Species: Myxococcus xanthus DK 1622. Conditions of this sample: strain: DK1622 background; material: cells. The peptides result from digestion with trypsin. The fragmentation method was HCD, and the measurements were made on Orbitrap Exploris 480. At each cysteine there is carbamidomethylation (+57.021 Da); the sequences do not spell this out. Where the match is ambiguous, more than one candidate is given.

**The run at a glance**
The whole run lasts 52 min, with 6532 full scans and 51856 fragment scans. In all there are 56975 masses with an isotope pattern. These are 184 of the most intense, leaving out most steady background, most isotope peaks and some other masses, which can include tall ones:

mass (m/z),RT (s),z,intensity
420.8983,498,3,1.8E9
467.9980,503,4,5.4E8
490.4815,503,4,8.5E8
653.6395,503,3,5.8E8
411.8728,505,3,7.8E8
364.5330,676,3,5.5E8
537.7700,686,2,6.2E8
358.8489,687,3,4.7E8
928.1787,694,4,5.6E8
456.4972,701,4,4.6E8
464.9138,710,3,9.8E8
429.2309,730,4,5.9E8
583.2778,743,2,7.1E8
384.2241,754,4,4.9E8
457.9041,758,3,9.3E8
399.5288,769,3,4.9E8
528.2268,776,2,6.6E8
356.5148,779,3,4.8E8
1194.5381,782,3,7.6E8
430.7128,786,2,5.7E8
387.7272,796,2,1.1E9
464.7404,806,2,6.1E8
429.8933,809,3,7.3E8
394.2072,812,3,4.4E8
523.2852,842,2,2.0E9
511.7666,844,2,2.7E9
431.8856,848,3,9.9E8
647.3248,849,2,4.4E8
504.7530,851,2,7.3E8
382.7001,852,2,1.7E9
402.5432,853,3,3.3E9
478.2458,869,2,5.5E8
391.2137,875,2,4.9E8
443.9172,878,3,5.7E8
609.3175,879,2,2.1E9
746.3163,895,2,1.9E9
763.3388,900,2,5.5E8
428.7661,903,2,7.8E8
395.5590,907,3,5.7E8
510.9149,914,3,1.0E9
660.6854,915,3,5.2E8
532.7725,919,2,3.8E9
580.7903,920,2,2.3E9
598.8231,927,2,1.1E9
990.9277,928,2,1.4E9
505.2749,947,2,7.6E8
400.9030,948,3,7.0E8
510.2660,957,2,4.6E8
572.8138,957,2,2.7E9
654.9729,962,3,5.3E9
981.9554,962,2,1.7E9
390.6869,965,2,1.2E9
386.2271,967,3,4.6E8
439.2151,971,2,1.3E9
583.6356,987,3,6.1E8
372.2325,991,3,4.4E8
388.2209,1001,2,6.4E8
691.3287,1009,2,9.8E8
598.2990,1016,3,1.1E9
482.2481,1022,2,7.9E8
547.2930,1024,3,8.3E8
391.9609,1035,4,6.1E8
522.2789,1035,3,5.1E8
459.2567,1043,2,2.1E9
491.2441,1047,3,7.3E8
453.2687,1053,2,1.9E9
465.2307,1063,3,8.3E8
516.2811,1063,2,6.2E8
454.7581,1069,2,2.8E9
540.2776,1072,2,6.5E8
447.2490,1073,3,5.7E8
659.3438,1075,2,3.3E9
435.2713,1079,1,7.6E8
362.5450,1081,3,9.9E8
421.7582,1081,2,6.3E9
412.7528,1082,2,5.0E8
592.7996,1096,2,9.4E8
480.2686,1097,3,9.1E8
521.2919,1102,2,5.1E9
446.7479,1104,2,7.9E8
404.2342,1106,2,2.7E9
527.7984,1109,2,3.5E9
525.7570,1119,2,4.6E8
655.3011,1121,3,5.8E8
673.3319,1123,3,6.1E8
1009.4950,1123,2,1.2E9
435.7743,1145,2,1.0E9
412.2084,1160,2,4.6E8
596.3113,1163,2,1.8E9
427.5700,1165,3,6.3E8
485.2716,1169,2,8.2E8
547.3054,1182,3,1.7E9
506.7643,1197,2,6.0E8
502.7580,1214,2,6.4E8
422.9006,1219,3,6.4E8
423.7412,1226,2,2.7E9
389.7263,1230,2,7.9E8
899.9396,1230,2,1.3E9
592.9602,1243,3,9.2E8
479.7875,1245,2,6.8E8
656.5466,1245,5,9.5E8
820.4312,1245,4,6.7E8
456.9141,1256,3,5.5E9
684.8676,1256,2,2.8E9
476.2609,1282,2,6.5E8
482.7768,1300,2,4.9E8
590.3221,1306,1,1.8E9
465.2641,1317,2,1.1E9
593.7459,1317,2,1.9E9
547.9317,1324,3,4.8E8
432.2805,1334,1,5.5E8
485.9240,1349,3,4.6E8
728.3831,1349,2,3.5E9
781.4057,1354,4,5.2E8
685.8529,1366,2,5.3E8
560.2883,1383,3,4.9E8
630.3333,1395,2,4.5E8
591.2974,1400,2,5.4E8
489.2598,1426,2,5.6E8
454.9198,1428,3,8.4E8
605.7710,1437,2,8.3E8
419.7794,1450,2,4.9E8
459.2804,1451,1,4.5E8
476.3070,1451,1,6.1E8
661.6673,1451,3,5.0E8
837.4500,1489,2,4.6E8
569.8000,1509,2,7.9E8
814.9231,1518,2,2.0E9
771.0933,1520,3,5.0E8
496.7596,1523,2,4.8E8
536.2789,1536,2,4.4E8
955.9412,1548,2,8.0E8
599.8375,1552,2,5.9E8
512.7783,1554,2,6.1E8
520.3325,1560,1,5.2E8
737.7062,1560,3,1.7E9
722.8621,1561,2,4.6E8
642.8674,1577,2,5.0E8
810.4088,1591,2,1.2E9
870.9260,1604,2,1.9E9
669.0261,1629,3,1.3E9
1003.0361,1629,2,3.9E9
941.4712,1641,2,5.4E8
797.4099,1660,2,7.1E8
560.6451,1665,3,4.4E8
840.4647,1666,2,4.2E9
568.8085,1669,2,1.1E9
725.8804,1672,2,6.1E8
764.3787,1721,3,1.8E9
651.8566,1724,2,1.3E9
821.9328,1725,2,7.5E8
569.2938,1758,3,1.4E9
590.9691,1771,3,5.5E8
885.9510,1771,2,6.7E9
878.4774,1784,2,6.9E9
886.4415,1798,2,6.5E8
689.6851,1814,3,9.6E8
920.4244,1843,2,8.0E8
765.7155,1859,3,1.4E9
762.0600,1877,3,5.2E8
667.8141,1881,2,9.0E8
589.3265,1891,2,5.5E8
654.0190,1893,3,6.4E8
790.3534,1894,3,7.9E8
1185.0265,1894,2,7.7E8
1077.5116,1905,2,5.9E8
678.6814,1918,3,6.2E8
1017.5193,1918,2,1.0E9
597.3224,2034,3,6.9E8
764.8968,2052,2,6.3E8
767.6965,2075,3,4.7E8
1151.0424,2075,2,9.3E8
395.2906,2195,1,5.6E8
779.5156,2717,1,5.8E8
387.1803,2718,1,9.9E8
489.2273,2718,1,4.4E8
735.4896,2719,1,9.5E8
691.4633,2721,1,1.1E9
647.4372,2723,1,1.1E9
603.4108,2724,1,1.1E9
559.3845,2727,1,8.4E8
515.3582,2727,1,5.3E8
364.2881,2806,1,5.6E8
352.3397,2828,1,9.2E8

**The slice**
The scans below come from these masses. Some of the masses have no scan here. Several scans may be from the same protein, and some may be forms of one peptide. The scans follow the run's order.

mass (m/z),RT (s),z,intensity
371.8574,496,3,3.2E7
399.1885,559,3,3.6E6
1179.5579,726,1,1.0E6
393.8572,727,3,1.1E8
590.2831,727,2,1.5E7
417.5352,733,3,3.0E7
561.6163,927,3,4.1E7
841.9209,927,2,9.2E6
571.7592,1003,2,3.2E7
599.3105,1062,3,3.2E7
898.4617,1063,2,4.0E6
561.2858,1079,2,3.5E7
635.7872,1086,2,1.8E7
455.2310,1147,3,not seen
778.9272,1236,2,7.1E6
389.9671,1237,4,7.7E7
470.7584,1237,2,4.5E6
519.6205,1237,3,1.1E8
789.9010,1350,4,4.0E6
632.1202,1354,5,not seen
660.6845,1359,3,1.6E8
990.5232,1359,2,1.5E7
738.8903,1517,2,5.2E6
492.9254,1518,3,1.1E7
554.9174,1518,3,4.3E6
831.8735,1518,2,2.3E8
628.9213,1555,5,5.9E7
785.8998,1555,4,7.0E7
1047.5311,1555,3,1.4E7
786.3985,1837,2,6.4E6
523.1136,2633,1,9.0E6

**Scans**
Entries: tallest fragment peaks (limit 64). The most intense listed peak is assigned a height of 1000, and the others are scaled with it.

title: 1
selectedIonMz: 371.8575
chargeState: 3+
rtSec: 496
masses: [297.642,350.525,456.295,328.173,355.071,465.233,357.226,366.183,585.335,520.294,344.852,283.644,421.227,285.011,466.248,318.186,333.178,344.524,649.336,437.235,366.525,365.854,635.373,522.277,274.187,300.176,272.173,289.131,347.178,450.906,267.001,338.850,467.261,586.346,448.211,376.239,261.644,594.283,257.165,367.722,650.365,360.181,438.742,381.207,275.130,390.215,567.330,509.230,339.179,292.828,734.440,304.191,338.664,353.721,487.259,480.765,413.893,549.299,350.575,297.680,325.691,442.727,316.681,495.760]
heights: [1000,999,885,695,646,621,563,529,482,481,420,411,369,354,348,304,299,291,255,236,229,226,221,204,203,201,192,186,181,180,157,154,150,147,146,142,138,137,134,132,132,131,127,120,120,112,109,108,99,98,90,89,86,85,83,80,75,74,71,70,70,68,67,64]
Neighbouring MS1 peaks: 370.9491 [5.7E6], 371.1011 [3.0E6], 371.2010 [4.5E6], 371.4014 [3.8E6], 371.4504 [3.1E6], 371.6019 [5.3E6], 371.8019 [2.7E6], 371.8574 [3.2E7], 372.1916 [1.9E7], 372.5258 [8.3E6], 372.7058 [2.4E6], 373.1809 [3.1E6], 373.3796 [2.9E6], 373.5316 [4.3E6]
Rank 1: RGNHEVM[Oxidation]VR
Certainty: 99%
Assigned peaks:
ion	m/z
y2-NH3	257.17
y2	274.19
b5-NH3++	289.13
b5++	297.64
a3	300.18
b3	328.17
b6-NH3++	338.66
b6++	347.18
prec-CH4SO+++	350.53
y3-CH4SO	357.23
prec-H2O+++	365.85
prec-NH3+++	366.18
y3	421.23
a4	437.24
b4-NH3	448.21
y4-CH4SO	456.30
b4	465.23
y4	520.29
y5-CH4SO	585.34
b5	594.28
y5	649.34

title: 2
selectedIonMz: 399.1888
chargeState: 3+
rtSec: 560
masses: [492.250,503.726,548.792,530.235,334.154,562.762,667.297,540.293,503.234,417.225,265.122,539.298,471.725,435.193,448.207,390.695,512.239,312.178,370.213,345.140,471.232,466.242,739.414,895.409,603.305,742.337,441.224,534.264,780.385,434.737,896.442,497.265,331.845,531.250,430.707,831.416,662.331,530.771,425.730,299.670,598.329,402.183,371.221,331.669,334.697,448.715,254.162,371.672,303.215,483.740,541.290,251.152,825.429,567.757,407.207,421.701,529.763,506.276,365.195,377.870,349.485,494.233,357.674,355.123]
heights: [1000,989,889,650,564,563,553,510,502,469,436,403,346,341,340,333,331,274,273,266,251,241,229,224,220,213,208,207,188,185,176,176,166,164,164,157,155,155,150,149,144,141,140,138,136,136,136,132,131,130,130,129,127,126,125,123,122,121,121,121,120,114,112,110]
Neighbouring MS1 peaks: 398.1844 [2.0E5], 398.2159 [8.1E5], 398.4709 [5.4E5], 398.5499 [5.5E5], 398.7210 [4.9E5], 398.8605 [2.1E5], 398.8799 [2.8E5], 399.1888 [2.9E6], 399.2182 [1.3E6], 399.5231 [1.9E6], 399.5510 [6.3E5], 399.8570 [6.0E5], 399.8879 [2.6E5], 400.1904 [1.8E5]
Rank 1: ATQDIHGAHVM[Oxidation]
Certainty: 98%
Assigned peaks:
ion	m/z
y2	265.12
y6++	334.15
int TQD	345.14
int GAHV	365.20
y7++	390.70
y3	402.18
y8++	448.21
y5-CH4SO	466.24
int QDIH	494.23
y9-H2O++	503.23
y9-NH3++	503.73
y9++	512.24
y5	530.24
y10++	562.76
y6	667.30
y7	780.39
y8-CH4SO	831.42
y8	895.41

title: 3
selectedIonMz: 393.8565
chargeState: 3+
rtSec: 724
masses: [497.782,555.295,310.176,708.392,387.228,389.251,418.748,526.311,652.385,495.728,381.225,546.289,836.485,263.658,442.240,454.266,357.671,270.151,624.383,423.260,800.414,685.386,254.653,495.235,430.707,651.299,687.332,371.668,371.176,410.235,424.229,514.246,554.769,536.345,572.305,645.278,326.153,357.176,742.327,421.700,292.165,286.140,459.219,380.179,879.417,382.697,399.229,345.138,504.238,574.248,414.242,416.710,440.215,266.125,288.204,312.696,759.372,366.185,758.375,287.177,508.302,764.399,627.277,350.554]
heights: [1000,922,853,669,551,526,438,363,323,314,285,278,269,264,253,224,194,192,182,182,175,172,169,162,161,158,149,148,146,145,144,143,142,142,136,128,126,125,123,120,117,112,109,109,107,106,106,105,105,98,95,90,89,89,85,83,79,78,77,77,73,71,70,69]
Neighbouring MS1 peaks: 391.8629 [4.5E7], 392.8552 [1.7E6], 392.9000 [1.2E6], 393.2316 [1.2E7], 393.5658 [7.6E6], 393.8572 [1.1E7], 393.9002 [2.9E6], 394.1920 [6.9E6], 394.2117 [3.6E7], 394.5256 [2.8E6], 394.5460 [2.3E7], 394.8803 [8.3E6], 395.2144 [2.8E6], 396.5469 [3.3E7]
Against scan 2, this peptide measures about 16.00 Da lighter. Moved by the same mass, divided by the ion's charge: scan 2's y5 to 514.25, y6 to 651.30, y6++ to 326.15, y7 to 764.40, y7++ to 382.70.
Rank 1: ATQDIHGAHVM
Certainty: 85%
Other contenders: other (15%)
Assigned peaks:
ion	m/z
y6++	326.15
y7++	382.70
y8++	440.22
y9-H2O++	495.24
y9-NH3++	495.73
y9++	504.24
y5	514.25
y10++	554.77
y6	651.30
y7	764.40
y8	879.42

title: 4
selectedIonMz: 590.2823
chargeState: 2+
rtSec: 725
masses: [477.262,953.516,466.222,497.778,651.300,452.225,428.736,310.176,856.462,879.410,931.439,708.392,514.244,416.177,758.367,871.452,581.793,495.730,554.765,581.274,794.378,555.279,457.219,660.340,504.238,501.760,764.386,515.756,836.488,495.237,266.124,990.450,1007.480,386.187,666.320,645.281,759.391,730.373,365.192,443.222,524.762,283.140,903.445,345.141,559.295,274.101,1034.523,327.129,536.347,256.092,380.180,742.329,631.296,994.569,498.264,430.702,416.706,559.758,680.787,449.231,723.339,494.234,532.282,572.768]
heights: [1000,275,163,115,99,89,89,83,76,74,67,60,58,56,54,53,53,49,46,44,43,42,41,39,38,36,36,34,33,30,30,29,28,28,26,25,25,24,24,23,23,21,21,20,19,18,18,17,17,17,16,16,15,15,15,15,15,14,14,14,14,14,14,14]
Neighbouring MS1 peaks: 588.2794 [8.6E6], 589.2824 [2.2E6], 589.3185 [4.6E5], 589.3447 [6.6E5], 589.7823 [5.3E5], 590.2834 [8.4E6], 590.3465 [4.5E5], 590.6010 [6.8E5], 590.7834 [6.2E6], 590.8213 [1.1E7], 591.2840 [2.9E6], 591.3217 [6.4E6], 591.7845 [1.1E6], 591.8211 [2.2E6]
Same neutral mass as scan 3, in a different charge state and at about the same time. Recurring here: scan 3's y5, y6, y7, y8, y9++ and y10++.
Rank 1: ATQDIHGAHVM
Certainty: 99%
Assigned peaks:
ion	m/z
int HGA	266.12
b3-H2O	283.14
int TQD-H2O	327.13
int TQD	345.14
int GAHV	365.19
y3	386.19
b4	416.18
y4	457.22
b9++	466.22
int QDIH	494.23
y9-H2O++	495.24
y9-NH3++	495.73
y9++	504.24
y5	514.24
b10++	515.76
y10++	554.77
prec-H2O++	581.27
y6	651.30
b6	666.32
b7	723.34
y7	764.39
b8	794.38
y8	879.41
a9	903.45
b9	931.44
y9-NH3	990.45
y9	1007.48

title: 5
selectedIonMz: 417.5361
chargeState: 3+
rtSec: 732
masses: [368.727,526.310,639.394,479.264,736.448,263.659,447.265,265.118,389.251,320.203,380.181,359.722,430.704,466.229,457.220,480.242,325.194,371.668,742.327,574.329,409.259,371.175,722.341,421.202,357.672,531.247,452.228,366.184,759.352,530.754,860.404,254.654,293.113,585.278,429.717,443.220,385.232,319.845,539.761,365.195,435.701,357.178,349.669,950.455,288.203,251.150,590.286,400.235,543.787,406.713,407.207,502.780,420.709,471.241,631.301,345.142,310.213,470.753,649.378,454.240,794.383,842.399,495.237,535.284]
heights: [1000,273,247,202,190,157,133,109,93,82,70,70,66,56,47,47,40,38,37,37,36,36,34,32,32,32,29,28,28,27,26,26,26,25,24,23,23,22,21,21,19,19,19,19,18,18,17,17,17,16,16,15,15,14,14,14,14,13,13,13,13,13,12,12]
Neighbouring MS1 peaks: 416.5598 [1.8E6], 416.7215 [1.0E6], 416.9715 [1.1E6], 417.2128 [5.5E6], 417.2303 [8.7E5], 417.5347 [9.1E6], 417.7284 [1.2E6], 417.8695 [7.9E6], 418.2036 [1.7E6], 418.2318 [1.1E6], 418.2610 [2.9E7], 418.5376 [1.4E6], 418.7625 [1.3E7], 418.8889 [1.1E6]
Relative to scan 4, this peptide measures about 71.04 Da heavier. Shared peaks include scan 4's b8 and b9++. Moved by the same mass, divided by the ion's charge: that scan's y3 to 457.22 (y4 here), y5 to 585.28 (y6 here), y6 to 722.34 (y7 here), y8 to 950.46 (y9 here), y9++ to 539.76 (y10++ here).
Rank 1: ATQDIHGAHVMA
Certainty: 90%
Assigned peaks:
ion	m/z
y4	457.22
b9++	466.23
y10-H2O++	530.75
y10-NH3++	531.25
y10++	539.76
y6	585.28
y11++	590.29
y7	722.34
b8	794.38
y9	950.46

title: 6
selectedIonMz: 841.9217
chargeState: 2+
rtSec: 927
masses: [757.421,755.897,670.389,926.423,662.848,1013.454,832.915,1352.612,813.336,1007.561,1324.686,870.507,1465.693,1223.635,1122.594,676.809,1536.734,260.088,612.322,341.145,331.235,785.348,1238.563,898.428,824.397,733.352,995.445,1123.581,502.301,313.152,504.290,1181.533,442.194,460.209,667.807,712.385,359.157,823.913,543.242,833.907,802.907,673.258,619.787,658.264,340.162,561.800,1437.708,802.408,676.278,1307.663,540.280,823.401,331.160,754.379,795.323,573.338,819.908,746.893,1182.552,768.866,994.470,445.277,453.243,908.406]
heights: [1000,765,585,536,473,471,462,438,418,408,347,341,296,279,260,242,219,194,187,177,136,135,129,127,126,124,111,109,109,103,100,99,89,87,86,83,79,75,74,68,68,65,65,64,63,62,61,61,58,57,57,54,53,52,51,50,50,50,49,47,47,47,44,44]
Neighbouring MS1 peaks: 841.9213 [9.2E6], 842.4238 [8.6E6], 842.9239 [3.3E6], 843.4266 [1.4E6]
Rank 1: GDSVTTDHISPAGNIAK
Certainty: 99%
Assigned peaks:
ion	m/z
b3	260.09
int SPAG	313.15
a4	331.16
y3	331.24
int PAGN	340.16
b4-H2O	341.15
b4	359.16
b5-H2O	442.19
y4	445.28
int PAGNI	453.24
b5	460.21
y5	502.30
y10++	504.29
b6-H2O	543.24
y11++	561.80
y6	573.34
y12++	612.32
b13++	619.79
b7-H2O	658.26
y13++	662.85
b14-H2O++	667.81
y7	670.39
b7	676.28
b14++	676.81
y14++	712.39
b15++	733.35
y15-H2O++	746.89
y15++	755.90
y8	757.42
b16++	768.87
a8	785.35
b8-H2O	795.32
b8	813.34
prec-H2O++	832.92
y9	870.51
a9	898.43
b9-H2O	908.41
b9	926.42
b10-H2O	995.45
y10	1007.56
b10	1013.45
y11	1122.59
b12	1181.53
y12	1223.64
b13	1238.56
y13-NH3	1307.66
y13	1324.69
b14	1352.61
a15	1437.71
b15	1465.69
b16	1536.73

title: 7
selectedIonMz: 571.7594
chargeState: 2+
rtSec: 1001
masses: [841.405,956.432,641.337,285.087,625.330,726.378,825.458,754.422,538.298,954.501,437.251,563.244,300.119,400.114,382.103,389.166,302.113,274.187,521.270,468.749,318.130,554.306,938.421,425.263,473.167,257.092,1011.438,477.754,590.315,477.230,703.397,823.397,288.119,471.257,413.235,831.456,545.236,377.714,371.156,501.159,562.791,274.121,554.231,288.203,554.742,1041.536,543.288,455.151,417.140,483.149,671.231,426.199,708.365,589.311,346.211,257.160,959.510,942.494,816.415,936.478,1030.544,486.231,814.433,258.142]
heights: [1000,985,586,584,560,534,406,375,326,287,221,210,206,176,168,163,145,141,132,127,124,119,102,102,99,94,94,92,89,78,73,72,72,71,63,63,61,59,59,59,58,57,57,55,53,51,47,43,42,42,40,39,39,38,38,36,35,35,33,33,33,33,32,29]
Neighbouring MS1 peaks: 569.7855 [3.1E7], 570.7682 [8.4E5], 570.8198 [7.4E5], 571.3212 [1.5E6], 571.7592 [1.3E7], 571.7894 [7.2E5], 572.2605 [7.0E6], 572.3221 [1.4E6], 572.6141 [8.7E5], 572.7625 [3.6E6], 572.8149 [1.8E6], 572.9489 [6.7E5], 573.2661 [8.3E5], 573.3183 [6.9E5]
Rank 1: WDDTSTYVR
Certainty: 99%
Assigned peaks:
ion	m/z
y2-NH3	257.16
a2	274.12
y2	274.19
b2	302.11
b3	417.14
y3	437.25
y4-NH3	521.27
y4	538.30
prec-NH3++	563.24
y5	625.33
y6-H2O	708.37
y6	726.38
y7-H2O	823.40
y7	841.41
y8-H2O	938.42
y8	956.43

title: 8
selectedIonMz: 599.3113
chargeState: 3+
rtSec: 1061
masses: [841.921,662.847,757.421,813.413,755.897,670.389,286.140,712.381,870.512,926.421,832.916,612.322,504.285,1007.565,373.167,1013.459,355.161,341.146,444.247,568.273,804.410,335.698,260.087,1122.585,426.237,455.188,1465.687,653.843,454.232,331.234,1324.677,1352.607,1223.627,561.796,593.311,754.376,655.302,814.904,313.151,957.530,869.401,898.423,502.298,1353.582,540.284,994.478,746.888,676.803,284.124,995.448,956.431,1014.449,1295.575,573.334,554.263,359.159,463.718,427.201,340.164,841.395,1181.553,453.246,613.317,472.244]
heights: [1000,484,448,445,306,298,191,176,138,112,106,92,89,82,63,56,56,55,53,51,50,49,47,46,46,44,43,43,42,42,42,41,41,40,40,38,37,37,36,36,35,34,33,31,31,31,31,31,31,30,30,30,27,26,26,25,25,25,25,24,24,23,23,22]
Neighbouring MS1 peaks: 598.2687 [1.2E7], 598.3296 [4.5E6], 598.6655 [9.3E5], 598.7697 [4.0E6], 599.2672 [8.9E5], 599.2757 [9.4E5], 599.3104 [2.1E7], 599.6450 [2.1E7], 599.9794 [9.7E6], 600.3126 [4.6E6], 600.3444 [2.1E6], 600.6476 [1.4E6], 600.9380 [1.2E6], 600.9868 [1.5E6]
Against scan 6, this peptide measures about 113.08 Da heavier. Recurring here: that scan's y11, y11++, y12, y12++, y13, y13++, y14++ and y15++. Shifted by that mass: scan 6's b3 to 373.17 (b4 here), b4 to 472.24 (b5 here), b8 to 926.42 (b9 here), b14 to 1465.69 (b15 here).
Rank 1: LGDSVTTDHISPAGNIAK
Certainty: 99%
Assigned peaks:
ion	m/z
int GDS	260.09
b3	286.14
int SPAG	313.15
y3	331.23
y7++	335.70
int PAGN	340.16
b4-H2O	355.16
int GDSV	359.16
b4	373.17
a5	444.25
int PAGNI	453.25
b5-H2O	454.23
int TTDH	455.19
b9++	463.72
b5	472.24
y5	502.30
y10++	504.29
y11++	561.80
y6	573.33
prec-H2O+++	593.31
y12++	612.32
y13-H2O++	653.84
y13++	662.85
y7	670.39
y14++	712.38
y15-H2O++	746.89
y15++	755.90
y8	757.42
y16-H2O++	804.41
y16++	813.41
y17-H2O++	832.92
y17++	841.92
y9	870.51
a9	898.42
b9	926.42
y10	1007.57
y11	1122.59
y12	1223.63
y13	1324.68
b15	1465.69

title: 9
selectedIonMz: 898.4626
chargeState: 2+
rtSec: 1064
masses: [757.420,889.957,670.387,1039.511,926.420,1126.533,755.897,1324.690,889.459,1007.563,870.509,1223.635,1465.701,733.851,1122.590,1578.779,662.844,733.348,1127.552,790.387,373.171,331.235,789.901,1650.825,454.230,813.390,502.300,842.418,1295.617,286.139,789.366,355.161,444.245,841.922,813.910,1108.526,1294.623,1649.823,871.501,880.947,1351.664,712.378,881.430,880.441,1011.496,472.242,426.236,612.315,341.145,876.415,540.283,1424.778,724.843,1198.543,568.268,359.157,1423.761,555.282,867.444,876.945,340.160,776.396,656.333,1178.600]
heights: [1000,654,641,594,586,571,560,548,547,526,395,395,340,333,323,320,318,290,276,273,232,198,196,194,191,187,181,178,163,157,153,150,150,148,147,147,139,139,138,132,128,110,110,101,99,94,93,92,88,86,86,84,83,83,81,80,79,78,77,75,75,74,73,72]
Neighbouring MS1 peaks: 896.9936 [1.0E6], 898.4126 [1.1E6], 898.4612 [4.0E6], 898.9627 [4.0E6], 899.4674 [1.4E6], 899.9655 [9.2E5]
The same neutral mass as scan 8, at another charge and at about the same time. Shared peaks include that scan's y11, y12, y12++, y13, y13++, y14++, y15++ and y17++.
Rank 1: LGDSVTTDHISPAGNIAK
Certainty: 99%
Assigned peaks:
ion	m/z
b3	286.14
y3	331.24
int PAGN	340.16
b4-H2O	355.16
int GDSV	359.16
b4	373.17
a5	444.25
b5-H2O	454.23
b5	472.24
y5	502.30
b6-H2O	555.28
y12++	612.32
b7-H2O	656.33
y13++	662.84
y7	670.39
y14++	712.38
b15-NH3++	724.84
b15++	733.35
b15++ 13C	733.85
y15++	755.90
y8	757.42
b8	789.37
b16++	789.90
y17++	841.92
y17++ 13C	842.42
y9	870.51
prec-H2O++	889.46
prec-NH3++	889.96
b9	926.42
y10	1007.56
b10	1039.51
b11-H2O	1108.53
y11	1122.59
b11	1126.53
y12	1223.64
b13	1294.62
b13 13C	1295.62
y13	1324.69
b14	1351.66
y14	1423.76
b15	1465.70
b16	1578.78
b17	1649.82
b17 13C	1650.83

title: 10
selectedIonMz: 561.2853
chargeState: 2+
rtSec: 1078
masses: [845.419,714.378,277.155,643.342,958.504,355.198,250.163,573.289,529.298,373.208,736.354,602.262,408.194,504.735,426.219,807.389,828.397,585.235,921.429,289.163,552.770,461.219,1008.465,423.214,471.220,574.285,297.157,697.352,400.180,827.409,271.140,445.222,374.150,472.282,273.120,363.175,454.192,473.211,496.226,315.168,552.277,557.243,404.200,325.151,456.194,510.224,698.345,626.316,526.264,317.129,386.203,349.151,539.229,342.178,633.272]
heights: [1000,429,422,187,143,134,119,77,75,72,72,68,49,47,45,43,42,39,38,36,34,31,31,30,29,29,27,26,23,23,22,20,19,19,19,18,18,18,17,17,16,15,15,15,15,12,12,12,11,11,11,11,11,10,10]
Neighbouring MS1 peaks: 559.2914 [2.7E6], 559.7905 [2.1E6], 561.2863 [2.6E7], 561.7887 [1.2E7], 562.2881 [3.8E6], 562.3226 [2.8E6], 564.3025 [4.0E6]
Rank 1: YLMANGVEPK
Certainty: 99%
Assigned peaks:
ion	m/z
int NGV	271.14
b2	277.16
int MAN	317.13
int ANGV	342.18
y3-H2O	355.20
y3	373.21
int MANG	374.15
int NGVE	400.18
b3	408.19
y8++	423.21
b4-H2O	461.22
y5	529.30
prec-H2O++	552.28
prec-NH3++	552.77
y6-NH3	626.32
b6-NH3	633.27
y6	643.34
y7-NH3	697.35
y7	714.38
y8-H2O	827.41
y8-NH3	828.40
y8	845.42
y9	958.50

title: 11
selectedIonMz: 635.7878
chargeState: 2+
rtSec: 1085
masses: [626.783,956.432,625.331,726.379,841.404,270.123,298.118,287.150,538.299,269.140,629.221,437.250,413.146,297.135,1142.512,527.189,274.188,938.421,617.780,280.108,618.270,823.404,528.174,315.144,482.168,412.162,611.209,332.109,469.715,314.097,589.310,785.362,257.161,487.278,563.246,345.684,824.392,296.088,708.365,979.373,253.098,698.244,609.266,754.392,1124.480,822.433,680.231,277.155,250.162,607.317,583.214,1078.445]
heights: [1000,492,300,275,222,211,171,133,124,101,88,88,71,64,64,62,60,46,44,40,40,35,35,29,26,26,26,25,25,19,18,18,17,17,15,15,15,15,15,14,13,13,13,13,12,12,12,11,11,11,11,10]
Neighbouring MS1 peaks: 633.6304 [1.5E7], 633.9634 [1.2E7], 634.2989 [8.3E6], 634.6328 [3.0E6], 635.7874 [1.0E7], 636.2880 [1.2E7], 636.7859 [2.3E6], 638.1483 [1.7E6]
Compared with scan 7, this peptide measures about 128.06 Da heavier. Recurring here: that scan's y2, y3, y4, y5, y6, y7 and y8.
Rank 1: QWDDTSTYVR
Certainty: 99%
Assigned peaks:
ion	m/z
y2-NH3	257.16
y2	274.19
a2	287.15
b2-H2O	297.14
b2-NH3	298.12
int DDT-H2O	314.10
b2	315.14
int DDT	332.11
b3-H2O	412.16
b3-NH3	413.15
y3	437.25
y8-H2O++	469.72
b4-H2O	527.19
b4-NH3	528.17
y4	538.30
y9-NH3++	563.25
y5-H2O	607.32
y5	625.33
prec-H2O++	626.78
b5-NH3	629.22
y6-H2O	708.37
y6	726.38
y7	841.40
y8-H2O	938.42
y8	956.43
b8-H2O	979.37
b9-H2O	1078.45
y9	1142.51

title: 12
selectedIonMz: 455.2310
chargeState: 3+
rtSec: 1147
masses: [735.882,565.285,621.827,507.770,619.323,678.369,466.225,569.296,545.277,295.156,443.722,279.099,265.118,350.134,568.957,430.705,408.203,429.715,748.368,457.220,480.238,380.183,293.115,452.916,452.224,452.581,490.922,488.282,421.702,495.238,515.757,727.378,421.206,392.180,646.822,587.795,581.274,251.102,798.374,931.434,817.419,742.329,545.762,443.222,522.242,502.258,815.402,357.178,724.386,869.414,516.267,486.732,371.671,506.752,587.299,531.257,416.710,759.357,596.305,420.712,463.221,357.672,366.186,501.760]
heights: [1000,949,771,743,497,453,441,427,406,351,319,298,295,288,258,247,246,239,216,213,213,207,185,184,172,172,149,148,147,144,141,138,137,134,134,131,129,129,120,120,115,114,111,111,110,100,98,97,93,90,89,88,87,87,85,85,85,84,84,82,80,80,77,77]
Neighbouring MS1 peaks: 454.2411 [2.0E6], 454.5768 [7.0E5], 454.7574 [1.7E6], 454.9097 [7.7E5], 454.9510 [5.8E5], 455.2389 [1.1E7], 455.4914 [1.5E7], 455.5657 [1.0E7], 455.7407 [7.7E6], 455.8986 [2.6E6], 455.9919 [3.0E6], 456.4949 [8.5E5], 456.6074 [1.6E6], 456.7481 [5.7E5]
Against scan 5, the neutral mass is about 113.08 Da heavier. The peaks in common include scan 5's b9++. Moved by the same mass, divided by the ion's charge: that scan's y10++ to 596.31 (y11++ here), y11++ to 646.82 (y12++ here).
Rank 1: ATQDIHGAHVMAL
Certainty: 60%
Other contenders: other (40%)
Assigned peaks:
ion	m/z
b9-H2O++	457.22
b9++	466.23
b10-H2O++	506.75
b10++	515.76
b11++	581.27
y11-H2O++	587.30
y11-NH3++	587.80
y11++	596.31
y12++	646.82
b9	931.43

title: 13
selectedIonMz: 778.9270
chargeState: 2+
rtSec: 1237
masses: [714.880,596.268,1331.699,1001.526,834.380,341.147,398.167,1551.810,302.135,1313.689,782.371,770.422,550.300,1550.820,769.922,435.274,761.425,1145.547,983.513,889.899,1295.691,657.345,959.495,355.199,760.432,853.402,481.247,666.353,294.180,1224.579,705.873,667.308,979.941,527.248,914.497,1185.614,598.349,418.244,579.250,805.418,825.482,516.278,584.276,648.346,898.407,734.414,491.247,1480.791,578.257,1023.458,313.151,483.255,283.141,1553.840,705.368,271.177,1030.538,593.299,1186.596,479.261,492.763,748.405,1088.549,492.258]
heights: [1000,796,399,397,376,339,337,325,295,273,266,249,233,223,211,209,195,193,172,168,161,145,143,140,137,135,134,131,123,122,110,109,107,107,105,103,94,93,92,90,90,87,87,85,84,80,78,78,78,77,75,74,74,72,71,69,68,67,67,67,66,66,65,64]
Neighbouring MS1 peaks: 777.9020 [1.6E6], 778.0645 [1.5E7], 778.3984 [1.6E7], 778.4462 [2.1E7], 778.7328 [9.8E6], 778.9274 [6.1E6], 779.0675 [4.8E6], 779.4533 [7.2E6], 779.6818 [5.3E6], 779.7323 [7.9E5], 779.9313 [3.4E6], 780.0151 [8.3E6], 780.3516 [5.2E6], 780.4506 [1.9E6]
Rank 1: KPPFFDNLPKEPK
Certainty: 99%
Assigned peaks:
ion	m/z
y3-H2O	355.20
y5	598.35
b11-H2O++	648.35
b11++	657.35
y11++	666.35
b12++	705.87
y12++	714.88
prec-H2O++	769.92
prec-H2O++ 13C	770.42
y7	825.48
b8	959.50
b11	1313.69
y11	1331.70

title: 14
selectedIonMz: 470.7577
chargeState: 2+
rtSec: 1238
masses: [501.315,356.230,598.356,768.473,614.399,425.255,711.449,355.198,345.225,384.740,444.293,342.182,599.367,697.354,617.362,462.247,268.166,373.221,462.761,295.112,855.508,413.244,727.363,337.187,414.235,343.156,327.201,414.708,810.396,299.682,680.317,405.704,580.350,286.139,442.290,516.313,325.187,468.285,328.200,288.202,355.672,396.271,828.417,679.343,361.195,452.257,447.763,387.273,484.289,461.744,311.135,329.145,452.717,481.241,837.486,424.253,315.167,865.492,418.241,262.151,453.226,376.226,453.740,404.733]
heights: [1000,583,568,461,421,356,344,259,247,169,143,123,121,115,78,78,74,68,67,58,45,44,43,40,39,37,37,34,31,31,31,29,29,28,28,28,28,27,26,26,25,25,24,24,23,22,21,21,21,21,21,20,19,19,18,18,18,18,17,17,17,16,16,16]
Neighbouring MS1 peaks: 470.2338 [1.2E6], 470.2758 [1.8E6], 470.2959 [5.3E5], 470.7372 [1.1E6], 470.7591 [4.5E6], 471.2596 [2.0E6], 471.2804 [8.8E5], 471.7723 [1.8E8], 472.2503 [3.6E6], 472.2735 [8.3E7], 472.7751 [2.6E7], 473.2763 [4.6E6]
Relative to scan 13, the neutral mass is about 616.34 Da lighter. The two peak together, so the shorter may have broken off the longer in the ion source. The peaks in common include that scan's y5. Moved by the same mass: that scan's b8 to 343.16 (b3 here), b11 to 697.35 (b6 here).
Rank 1: DNLPKEPK
Certainty: 90%
Assigned peaks:
ion	m/z
y5++	299.68
a3	315.17
int NLP	325.19
b3	343.16
y3-H2O	355.20
y6++	356.23
y7-NH3++	404.73
y7++	413.24
prec-H2O++	461.74
prec-NH3++	462.25
int LPKE	468.29
y5-H2O	580.35
y5	598.36
b6-H2O	679.34
b6-NH3	680.32
b6	697.35
y6	711.45

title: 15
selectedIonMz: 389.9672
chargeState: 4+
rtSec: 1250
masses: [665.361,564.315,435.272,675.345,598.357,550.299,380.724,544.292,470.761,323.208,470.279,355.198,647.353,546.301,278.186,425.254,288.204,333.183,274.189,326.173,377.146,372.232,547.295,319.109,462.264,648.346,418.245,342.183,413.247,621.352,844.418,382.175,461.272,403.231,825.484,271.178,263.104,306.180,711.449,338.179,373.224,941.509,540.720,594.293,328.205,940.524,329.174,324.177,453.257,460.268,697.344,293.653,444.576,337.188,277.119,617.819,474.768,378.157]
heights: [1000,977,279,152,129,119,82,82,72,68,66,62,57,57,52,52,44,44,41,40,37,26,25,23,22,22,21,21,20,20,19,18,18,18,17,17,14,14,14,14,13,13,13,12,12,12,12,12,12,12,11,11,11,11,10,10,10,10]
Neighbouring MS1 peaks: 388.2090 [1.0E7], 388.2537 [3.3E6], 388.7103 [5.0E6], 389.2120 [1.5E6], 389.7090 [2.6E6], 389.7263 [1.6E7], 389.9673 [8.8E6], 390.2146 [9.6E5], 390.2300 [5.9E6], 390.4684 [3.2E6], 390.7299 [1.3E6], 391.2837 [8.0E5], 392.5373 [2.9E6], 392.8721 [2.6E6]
Relative to scan 14, this peptide measures about 616.34 Da heavier. The two peak together, so the shorter may have broken off the longer in the ion source. The peaks in common include scan 14's y5, y6 and y7++.
Rank 1: KPPFFDNLPKEPK
Certainty: 90%
Assigned peaks:
ion	m/z
b3-NH3	306.18
b3	323.21
y3-H2O	355.20
y7++	413.25
y11+++	444.58
b4-NH3	453.26
b4	470.28
y8++	470.76
y9++	544.29
y5	598.36
y10++	617.82
b11-H2O++	648.35
y6	711.45
y7	825.48
y8	940.52

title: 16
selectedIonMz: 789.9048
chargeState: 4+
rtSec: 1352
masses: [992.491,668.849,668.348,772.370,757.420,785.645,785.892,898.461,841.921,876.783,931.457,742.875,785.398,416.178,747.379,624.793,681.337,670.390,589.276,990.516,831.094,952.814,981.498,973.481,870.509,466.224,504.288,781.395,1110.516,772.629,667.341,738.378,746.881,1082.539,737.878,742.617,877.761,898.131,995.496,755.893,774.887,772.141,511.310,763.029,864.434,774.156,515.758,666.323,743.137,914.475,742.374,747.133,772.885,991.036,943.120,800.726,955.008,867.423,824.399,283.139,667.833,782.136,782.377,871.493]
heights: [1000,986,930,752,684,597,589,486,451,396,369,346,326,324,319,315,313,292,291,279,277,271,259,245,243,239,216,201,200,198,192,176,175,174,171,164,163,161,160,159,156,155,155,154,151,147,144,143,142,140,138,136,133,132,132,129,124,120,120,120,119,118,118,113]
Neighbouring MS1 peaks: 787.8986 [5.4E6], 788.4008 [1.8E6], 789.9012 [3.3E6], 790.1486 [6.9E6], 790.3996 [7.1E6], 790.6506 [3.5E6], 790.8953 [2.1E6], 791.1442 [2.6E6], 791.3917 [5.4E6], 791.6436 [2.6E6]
Relative to scan 8, this peptide measures about 1360.68 Da heavier. Shared peaks include scan 8's y7, y8, y9, y10++, y15++ and y17++.
Rank 1: ATQDIHGAHVM[Oxidation]ALLGDSVTTDHISPAGNIAK
Certainty: 90%
Assigned peaks:
ion	m/z
b3-H2O	283.14
b4	416.18
b9++	466.22
y10++	504.29
b10++	515.76
b11++	589.28
b12++	624.79
b6	666.32
y7	670.39
b13++	681.34
b14++	737.88
b14++ 13C	738.38
y29++++	746.88
y29++++ 13C	747.13
y15-NH3++	747.38
y15++	755.89
y8	757.42
b22+++	763.03
y30++++	772.14
prec-H2O++++	785.40
prec-NH3++++	785.65
prec-NH3++++ 13C	785.89
b23+++	800.73
y25+++	831.09
y17++	841.92
b17++	867.42
y9	870.51
y26+++	876.78
y18++	898.46
y27+++	914.48
y28+++	952.81
y19++	955.01
y20++	990.52
y29+++	995.50

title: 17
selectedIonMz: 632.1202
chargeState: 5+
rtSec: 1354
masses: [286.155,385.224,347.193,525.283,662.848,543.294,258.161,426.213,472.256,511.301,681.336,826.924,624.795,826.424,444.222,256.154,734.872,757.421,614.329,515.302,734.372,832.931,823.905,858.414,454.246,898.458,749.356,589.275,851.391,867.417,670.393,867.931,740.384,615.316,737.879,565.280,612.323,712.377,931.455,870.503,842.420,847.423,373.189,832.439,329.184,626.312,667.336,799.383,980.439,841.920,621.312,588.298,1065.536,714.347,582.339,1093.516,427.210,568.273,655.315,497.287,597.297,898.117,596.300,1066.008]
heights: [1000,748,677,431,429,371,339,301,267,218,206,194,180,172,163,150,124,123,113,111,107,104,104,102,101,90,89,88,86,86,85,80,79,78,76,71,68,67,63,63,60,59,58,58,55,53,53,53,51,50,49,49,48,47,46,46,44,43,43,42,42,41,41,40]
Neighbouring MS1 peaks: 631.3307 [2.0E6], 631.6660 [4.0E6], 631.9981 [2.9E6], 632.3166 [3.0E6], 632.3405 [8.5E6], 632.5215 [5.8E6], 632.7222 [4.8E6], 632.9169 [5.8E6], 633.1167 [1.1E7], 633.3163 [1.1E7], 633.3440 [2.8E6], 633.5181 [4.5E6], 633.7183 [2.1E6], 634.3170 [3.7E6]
Same neutral mass as scan 16, at another charge and at about the same time. Recurring here: that scan's b13++, b14++, b17++, y7, y8, y9, y17++ and y18++.
Rank 1: ATQDIHGAHVM[Oxidation]ALLGDSVTTDHISPAGNIAK
Certainty: 90%
Assigned peaks:
ion	m/z
b11++	589.28
y12++	612.32
b12++	624.80
y13++	662.85
y7	670.39
b13++	681.34
y14++	712.38
b14++	737.88
y8-NH3	740.38
y8	757.42
b16++	823.91
y17++	841.92
y17++ 13C	842.42
b17-H2O++	858.41
b17++	867.42
y9	870.50
y18++	898.46

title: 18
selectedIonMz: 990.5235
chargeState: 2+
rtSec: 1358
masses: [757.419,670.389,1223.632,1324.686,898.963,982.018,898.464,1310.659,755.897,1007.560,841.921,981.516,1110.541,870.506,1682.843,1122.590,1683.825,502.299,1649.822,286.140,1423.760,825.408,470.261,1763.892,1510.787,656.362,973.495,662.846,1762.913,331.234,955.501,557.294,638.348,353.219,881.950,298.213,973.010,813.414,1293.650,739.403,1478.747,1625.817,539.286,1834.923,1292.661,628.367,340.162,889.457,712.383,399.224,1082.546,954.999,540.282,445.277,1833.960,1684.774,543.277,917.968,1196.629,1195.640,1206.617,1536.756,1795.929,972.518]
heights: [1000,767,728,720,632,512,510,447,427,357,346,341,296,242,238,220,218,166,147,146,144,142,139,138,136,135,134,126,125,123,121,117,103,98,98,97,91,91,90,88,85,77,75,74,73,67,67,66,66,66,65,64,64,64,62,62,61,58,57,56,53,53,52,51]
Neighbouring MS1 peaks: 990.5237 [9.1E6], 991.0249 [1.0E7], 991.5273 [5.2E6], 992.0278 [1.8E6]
Against scan 8, this peptide measures about 184.12 Da heavier. Recurring here: scan 8's y10, y11, y13, y13++, y14++, y15++, y16++ and y17++. Moved by the same mass: scan 8's b3 to 470.26 (b5 here), b4 to 557.29 (b6 here), b5 to 656.36 (b7 here), b9 to 1110.54 (b11 here), b15 to 1649.82 (b17 here).
Rank 1: ALLGDSVTTDHISPAGNIAK
Certainty: 99%
Assigned peaks:
ion	m/z
int LGD	286.14
b3	298.21
y3	331.23
int PAGN	340.16
int LLGD	399.22
y4	445.28
b5	470.26
y5	502.30
b6-H2O	539.29
b6	557.29
a7	628.37
b7-H2O	638.35
b7	656.36
y13++	662.85
y7	670.39
y14++	712.38
b8-H2O	739.40
y15++	755.90
b8	757.42
y16++	813.41
b17++	825.41
y17++	841.92
y9	870.51
b18++	881.95
y18-H2O++	889.46
y18++	898.46
y18++ 13C	898.96
y19++	955.00
y19++ 13C	955.50
b10	973.50
prec-H2O++	981.52
prec-NH3++	982.02
y10	1007.56
a11	1082.55
b11	1110.54
y11	1122.59
a12	1195.64
y12-NH3	1206.62
b12	1223.63
b13-H2O	1292.66
b13	1310.66
y13	1324.69
y14	1423.76
b15	1478.75
y15	1510.79
y16	1625.82
b17	1649.82
y17	1682.84
b18	1762.91
y18	1795.93

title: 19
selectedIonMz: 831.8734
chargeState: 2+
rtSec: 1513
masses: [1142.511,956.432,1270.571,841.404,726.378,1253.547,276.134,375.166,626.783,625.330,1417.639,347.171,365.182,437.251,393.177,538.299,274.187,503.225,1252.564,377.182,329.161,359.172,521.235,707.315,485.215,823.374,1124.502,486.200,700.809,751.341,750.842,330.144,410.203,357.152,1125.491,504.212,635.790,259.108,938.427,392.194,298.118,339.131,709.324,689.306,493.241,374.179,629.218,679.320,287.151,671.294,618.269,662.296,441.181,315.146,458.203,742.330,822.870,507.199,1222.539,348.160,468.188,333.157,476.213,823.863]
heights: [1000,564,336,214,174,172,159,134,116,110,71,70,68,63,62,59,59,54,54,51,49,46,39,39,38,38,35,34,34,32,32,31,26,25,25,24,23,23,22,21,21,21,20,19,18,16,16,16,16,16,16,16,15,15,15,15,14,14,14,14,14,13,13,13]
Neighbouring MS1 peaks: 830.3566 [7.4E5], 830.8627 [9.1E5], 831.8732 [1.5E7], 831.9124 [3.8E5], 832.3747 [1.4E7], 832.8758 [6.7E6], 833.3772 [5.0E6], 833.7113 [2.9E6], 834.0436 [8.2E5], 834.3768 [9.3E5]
Compared with scan 11, the neutral mass is about 392.17 Da heavier. The peaks in common include scan 11's y2, y3, y4, y5, y6, y7, y8 and y9. Moved by the same mass: scan 11's b2 to 707.32 (b6 here).
Rank 1: GSTFQWDDTSTYVR
Certainty: 99%
Assigned peaks:
ion	m/z
y2	274.19
int FQ	276.13
int QW-CO	287.15
int QW	315.15
int TFQ-H2O	359.17
a4	365.18
b4-H2O	375.17
int TFQ	377.18
b4	393.18
y3	437.25
a5	493.24
b5-H2O	503.23
b5-NH3	504.21
b5	521.24
y4	538.30
y5	625.33
y10-H2O++	626.78
y10++	635.79
a6	679.32
b6-H2O	689.31
y11-NH3++	700.81
b6	707.32
y11++	709.32
y6	726.38
y12-H2O++	750.84
y12-NH3++	751.34
prec-H2O++	822.87
y7	841.40
y8-H2O	938.43
y8	956.43
y9-H2O	1124.50
y9-NH3	1125.49
y9	1142.51
y10-H2O	1252.56
y10-NH3	1253.55
y10	1270.57
y11	1417.64

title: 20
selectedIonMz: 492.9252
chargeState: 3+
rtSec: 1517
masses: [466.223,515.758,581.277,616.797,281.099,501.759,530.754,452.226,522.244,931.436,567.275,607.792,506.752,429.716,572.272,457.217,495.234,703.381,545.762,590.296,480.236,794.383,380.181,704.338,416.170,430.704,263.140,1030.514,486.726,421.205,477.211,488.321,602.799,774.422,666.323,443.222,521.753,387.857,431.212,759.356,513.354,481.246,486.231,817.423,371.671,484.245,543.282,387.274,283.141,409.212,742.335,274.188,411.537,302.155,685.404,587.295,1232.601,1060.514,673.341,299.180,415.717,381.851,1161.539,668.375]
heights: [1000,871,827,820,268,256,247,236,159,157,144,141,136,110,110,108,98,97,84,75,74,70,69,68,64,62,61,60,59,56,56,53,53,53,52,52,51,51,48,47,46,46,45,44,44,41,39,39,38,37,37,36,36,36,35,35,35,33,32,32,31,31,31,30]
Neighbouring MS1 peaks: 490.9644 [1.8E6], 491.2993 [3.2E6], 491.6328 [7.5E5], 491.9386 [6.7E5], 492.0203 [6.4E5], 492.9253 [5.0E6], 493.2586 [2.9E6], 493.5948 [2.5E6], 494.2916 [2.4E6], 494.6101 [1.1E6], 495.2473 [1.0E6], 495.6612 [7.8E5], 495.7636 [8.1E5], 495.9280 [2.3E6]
Against scan 4, this peptide measures about 297.20 Da heavier. Recurring here: that scan's b6, b8, b9, b9++ and b10++.
Rank 1: ATQDIHGAHVMALL
Certainty: 99%
Assigned peaks:
ion	m/z
b3-H2O	283.14
int VMA	302.16
b9-H2O++	457.22
b9++	466.22
b10-H2O++	506.75
b10++	515.76
b11-H2O++	572.27
b11++	581.28
b12-H2O++	607.79
b12++	616.80
b6	666.32
b13++	673.34
b8	794.38
b9	931.44
b10	1030.51
b11	1161.54
b12	1232.60

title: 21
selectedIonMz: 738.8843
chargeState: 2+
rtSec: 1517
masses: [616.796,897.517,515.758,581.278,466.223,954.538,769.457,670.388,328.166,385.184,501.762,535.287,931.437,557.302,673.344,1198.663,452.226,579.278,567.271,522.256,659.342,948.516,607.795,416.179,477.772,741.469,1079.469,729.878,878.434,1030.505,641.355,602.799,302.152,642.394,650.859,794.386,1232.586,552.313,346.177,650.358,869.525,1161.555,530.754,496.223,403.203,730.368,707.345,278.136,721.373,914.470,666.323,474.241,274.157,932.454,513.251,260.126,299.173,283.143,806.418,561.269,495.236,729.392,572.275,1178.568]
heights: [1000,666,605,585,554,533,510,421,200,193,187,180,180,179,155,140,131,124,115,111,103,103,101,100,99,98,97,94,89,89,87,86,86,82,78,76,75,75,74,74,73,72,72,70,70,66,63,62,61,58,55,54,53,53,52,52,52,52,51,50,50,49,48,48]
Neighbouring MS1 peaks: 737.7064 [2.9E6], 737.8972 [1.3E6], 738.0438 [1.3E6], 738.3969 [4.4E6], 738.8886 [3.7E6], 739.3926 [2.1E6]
The same neutral mass as scan 20, at another charge and at about the same time. Shared peaks include that scan's b9++, b10, b10++, b11, b11++, b12, b12++ and b13++.
Rank 1: ATQDIHGAHVMALL
Certainty: 99%
Assigned peaks:
ion	m/z
b3-H2O	283.14
int VMA	302.15
b4	416.18
b9++	466.22
b10++	515.76
b11-H2O++	572.28
b11++	581.28
b12-H2O++	607.80
b12++	616.80
b6	666.32
b13++	673.34
prec-H2O++	729.88
prec-NH3++	730.37
b8	794.39
b9	931.44
y9	948.52
b10	1030.51
b11	1161.56
b12	1232.59

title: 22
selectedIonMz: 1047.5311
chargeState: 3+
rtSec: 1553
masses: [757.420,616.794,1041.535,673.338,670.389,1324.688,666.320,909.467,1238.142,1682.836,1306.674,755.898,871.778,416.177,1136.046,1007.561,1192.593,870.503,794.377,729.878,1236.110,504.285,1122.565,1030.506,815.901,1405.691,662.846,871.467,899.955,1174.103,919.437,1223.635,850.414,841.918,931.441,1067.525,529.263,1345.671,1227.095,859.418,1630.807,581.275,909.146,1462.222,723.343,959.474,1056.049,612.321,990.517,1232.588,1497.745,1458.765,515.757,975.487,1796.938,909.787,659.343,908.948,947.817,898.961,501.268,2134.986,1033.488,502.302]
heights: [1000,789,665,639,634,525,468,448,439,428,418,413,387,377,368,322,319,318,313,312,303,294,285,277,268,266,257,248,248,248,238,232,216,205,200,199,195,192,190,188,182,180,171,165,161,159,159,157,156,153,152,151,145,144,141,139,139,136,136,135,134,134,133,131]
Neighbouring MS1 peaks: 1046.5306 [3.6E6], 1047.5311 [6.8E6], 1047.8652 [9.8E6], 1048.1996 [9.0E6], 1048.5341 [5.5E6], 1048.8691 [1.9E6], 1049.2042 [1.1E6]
Against scan 17, the neutral mass is about 15.99 Da lighter. Shared peaks include that scan's y7, y8, y9, y12++, y13++ and y17++. Moved by the same mass, divided by the ion's charge: scan 17's b11++ to 581.28, b12++ to 616.79, b13++ to 673.34, b14++ to 729.88, b16++ to 815.90.
Rank 1: ATQDIHGAHVMALLGDSVTTDHISPAGNIAK
Certainty: 99%
Assigned peaks:
ion	m/z
b4	416.18
a5	501.27
y5	502.30
y10++	504.29
b10++	515.76
b5	529.26
b11++	581.28
y12++	612.32
b12++	616.79
y13++	662.85
b6	666.32
y7	670.39
b13++	673.34
b7	723.34
b14++	729.88
y15++	755.90
y8	757.42
b8	794.38
b16++	815.90
y17++	841.92
b17-H2O++	850.41
b17++	859.42
y9	870.50
b18-H2O++	899.96
b18++	908.95
b9	931.44
b19++	959.47
y20++	990.52
y10	1007.56
b10	1030.51
prec-H2O+++	1041.54
y21++	1056.05
b21++	1067.53
b22++	1136.05
y23++	1174.10
b23++	1192.59
y12	1223.64
b24-H2O++	1227.10
b12	1232.59
b24++	1236.11
y25++	1238.14
y26++	1306.67
y13	1324.69
b13	1345.67
b28++	1405.69
b14	1458.77
b29++	1462.22
b30++	1497.75
b16	1630.81
y17	1682.84

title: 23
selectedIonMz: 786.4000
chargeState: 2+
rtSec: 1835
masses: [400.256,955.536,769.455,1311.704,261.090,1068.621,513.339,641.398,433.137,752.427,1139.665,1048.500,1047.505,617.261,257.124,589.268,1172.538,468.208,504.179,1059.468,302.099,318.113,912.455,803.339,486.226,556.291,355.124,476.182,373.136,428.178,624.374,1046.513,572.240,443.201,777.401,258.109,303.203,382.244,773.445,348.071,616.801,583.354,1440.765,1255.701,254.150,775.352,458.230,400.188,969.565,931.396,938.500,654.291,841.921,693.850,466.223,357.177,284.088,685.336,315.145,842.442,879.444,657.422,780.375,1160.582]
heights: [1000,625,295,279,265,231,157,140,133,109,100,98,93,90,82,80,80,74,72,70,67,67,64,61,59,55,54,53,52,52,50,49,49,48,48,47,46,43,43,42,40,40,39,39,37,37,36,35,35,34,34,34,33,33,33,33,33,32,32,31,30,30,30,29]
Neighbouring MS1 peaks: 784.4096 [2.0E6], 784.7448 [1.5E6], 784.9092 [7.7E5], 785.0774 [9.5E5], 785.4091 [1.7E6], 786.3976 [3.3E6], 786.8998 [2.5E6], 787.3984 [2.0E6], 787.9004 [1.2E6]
Rank 1: MEGDALWQQLPVGK
Certainty: 99%
Assigned peaks:
ion	m/z
int PVG	254.15
int QQ	257.12
b2	261.09
int EGD-H2O	284.09
int EGD	302.10
y3	303.20
int WQ	315.15
b3	318.11
int GDAL	357.18
int EGDA	373.14
y4-H2O	382.24
y4	400.26
b4	433.14
int WQQ	443.20
a5	476.18
b5	504.18
y5	513.34
int LWQQ	556.29
a6	589.27
b6	617.26
y6-NH3	624.37
y6	641.40
y7-NH3	752.43
y7	769.46
b7	803.34
b8	931.40
y8-NH3	938.50
y8	955.54
y9	1068.62
y10	1139.67
b10	1172.54
y12	1311.70

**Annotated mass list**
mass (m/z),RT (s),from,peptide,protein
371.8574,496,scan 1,RGNHEVM[Oxidation]VR,acnA
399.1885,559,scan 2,ATQDIHGAHVM[Oxidation],acnA
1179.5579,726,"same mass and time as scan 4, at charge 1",ATQDIHGAHVM,acnA
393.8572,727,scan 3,ATQDIHGAHVM,acnA
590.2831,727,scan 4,ATQDIHGAHVM,acnA
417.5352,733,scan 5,ATQDIHGAHVMA,acnA
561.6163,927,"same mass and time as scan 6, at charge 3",GDSVTTDHISPAGNIAK,acnA
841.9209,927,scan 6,GDSVTTDHISPAGNIAK,acnA
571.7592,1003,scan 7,WDDTSTYVR,acnA
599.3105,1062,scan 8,LGDSVTTDHISPAGNIAK,acnA
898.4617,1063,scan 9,LGDSVTTDHISPAGNIAK,acnA
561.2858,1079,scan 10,YLMANGVEPK,acnA
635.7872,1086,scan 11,QWDDTSTYVR,acnA
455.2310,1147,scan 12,ATQDIHGAHVMAL (uncertain),"acnA, if the peptide is right"
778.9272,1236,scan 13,KPPFFDNLPKEPK,acnA
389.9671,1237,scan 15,KPPFFDNLPKEPK,acnA
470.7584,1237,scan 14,DNLPKEPK,acnA
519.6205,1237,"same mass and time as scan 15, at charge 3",KPPFFDNLPKEPK,acnA
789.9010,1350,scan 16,ATQDIHGAHVM[Oxidation]ALLGDSVTTDHISPAGNIAK,acnA
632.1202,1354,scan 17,ATQDIHGAHVM[Oxidation]ALLGDSVTTDHISPAGNIAK,acnA
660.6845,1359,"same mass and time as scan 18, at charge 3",ALLGDSVTTDHISPAGNIAK,acnA
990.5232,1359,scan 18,ALLGDSVTTDHISPAGNIAK,acnA
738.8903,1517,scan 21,ATQDIHGAHVMALL,acnA
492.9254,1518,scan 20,ATQDIHGAHVMALL,acnA
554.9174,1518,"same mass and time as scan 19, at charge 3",GSTFQWDDTSTYVR,acnA
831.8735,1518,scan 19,GSTFQWDDTSTYVR,acnA
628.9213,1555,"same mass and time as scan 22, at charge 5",ATQDIHGAHVMALLGDSVTTDHISPAGNIAK,acnA
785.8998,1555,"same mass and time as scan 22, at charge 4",ATQDIHGAHVMALLGDSVTTDHISPAGNIAK,acnA
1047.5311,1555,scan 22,ATQDIHGAHVMALLGDSVTTDHISPAGNIAK,acnA
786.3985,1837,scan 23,MEGDALWQQLPVGK,acnA
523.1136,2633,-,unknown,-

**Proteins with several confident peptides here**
- Scans 1, 2, 3, 4, 5, 6, 7, 8, 9, 10, 11, 13, 14, 15, 16, 17, 18, 19, 20, 21, 22 and 23: 15 peptides of Aconitate hydratase (acnA, Q1DCK3). These scans cover residues 631-702, 709-718 and 727-735 of its 909 residues. Scan 12 may belong here too.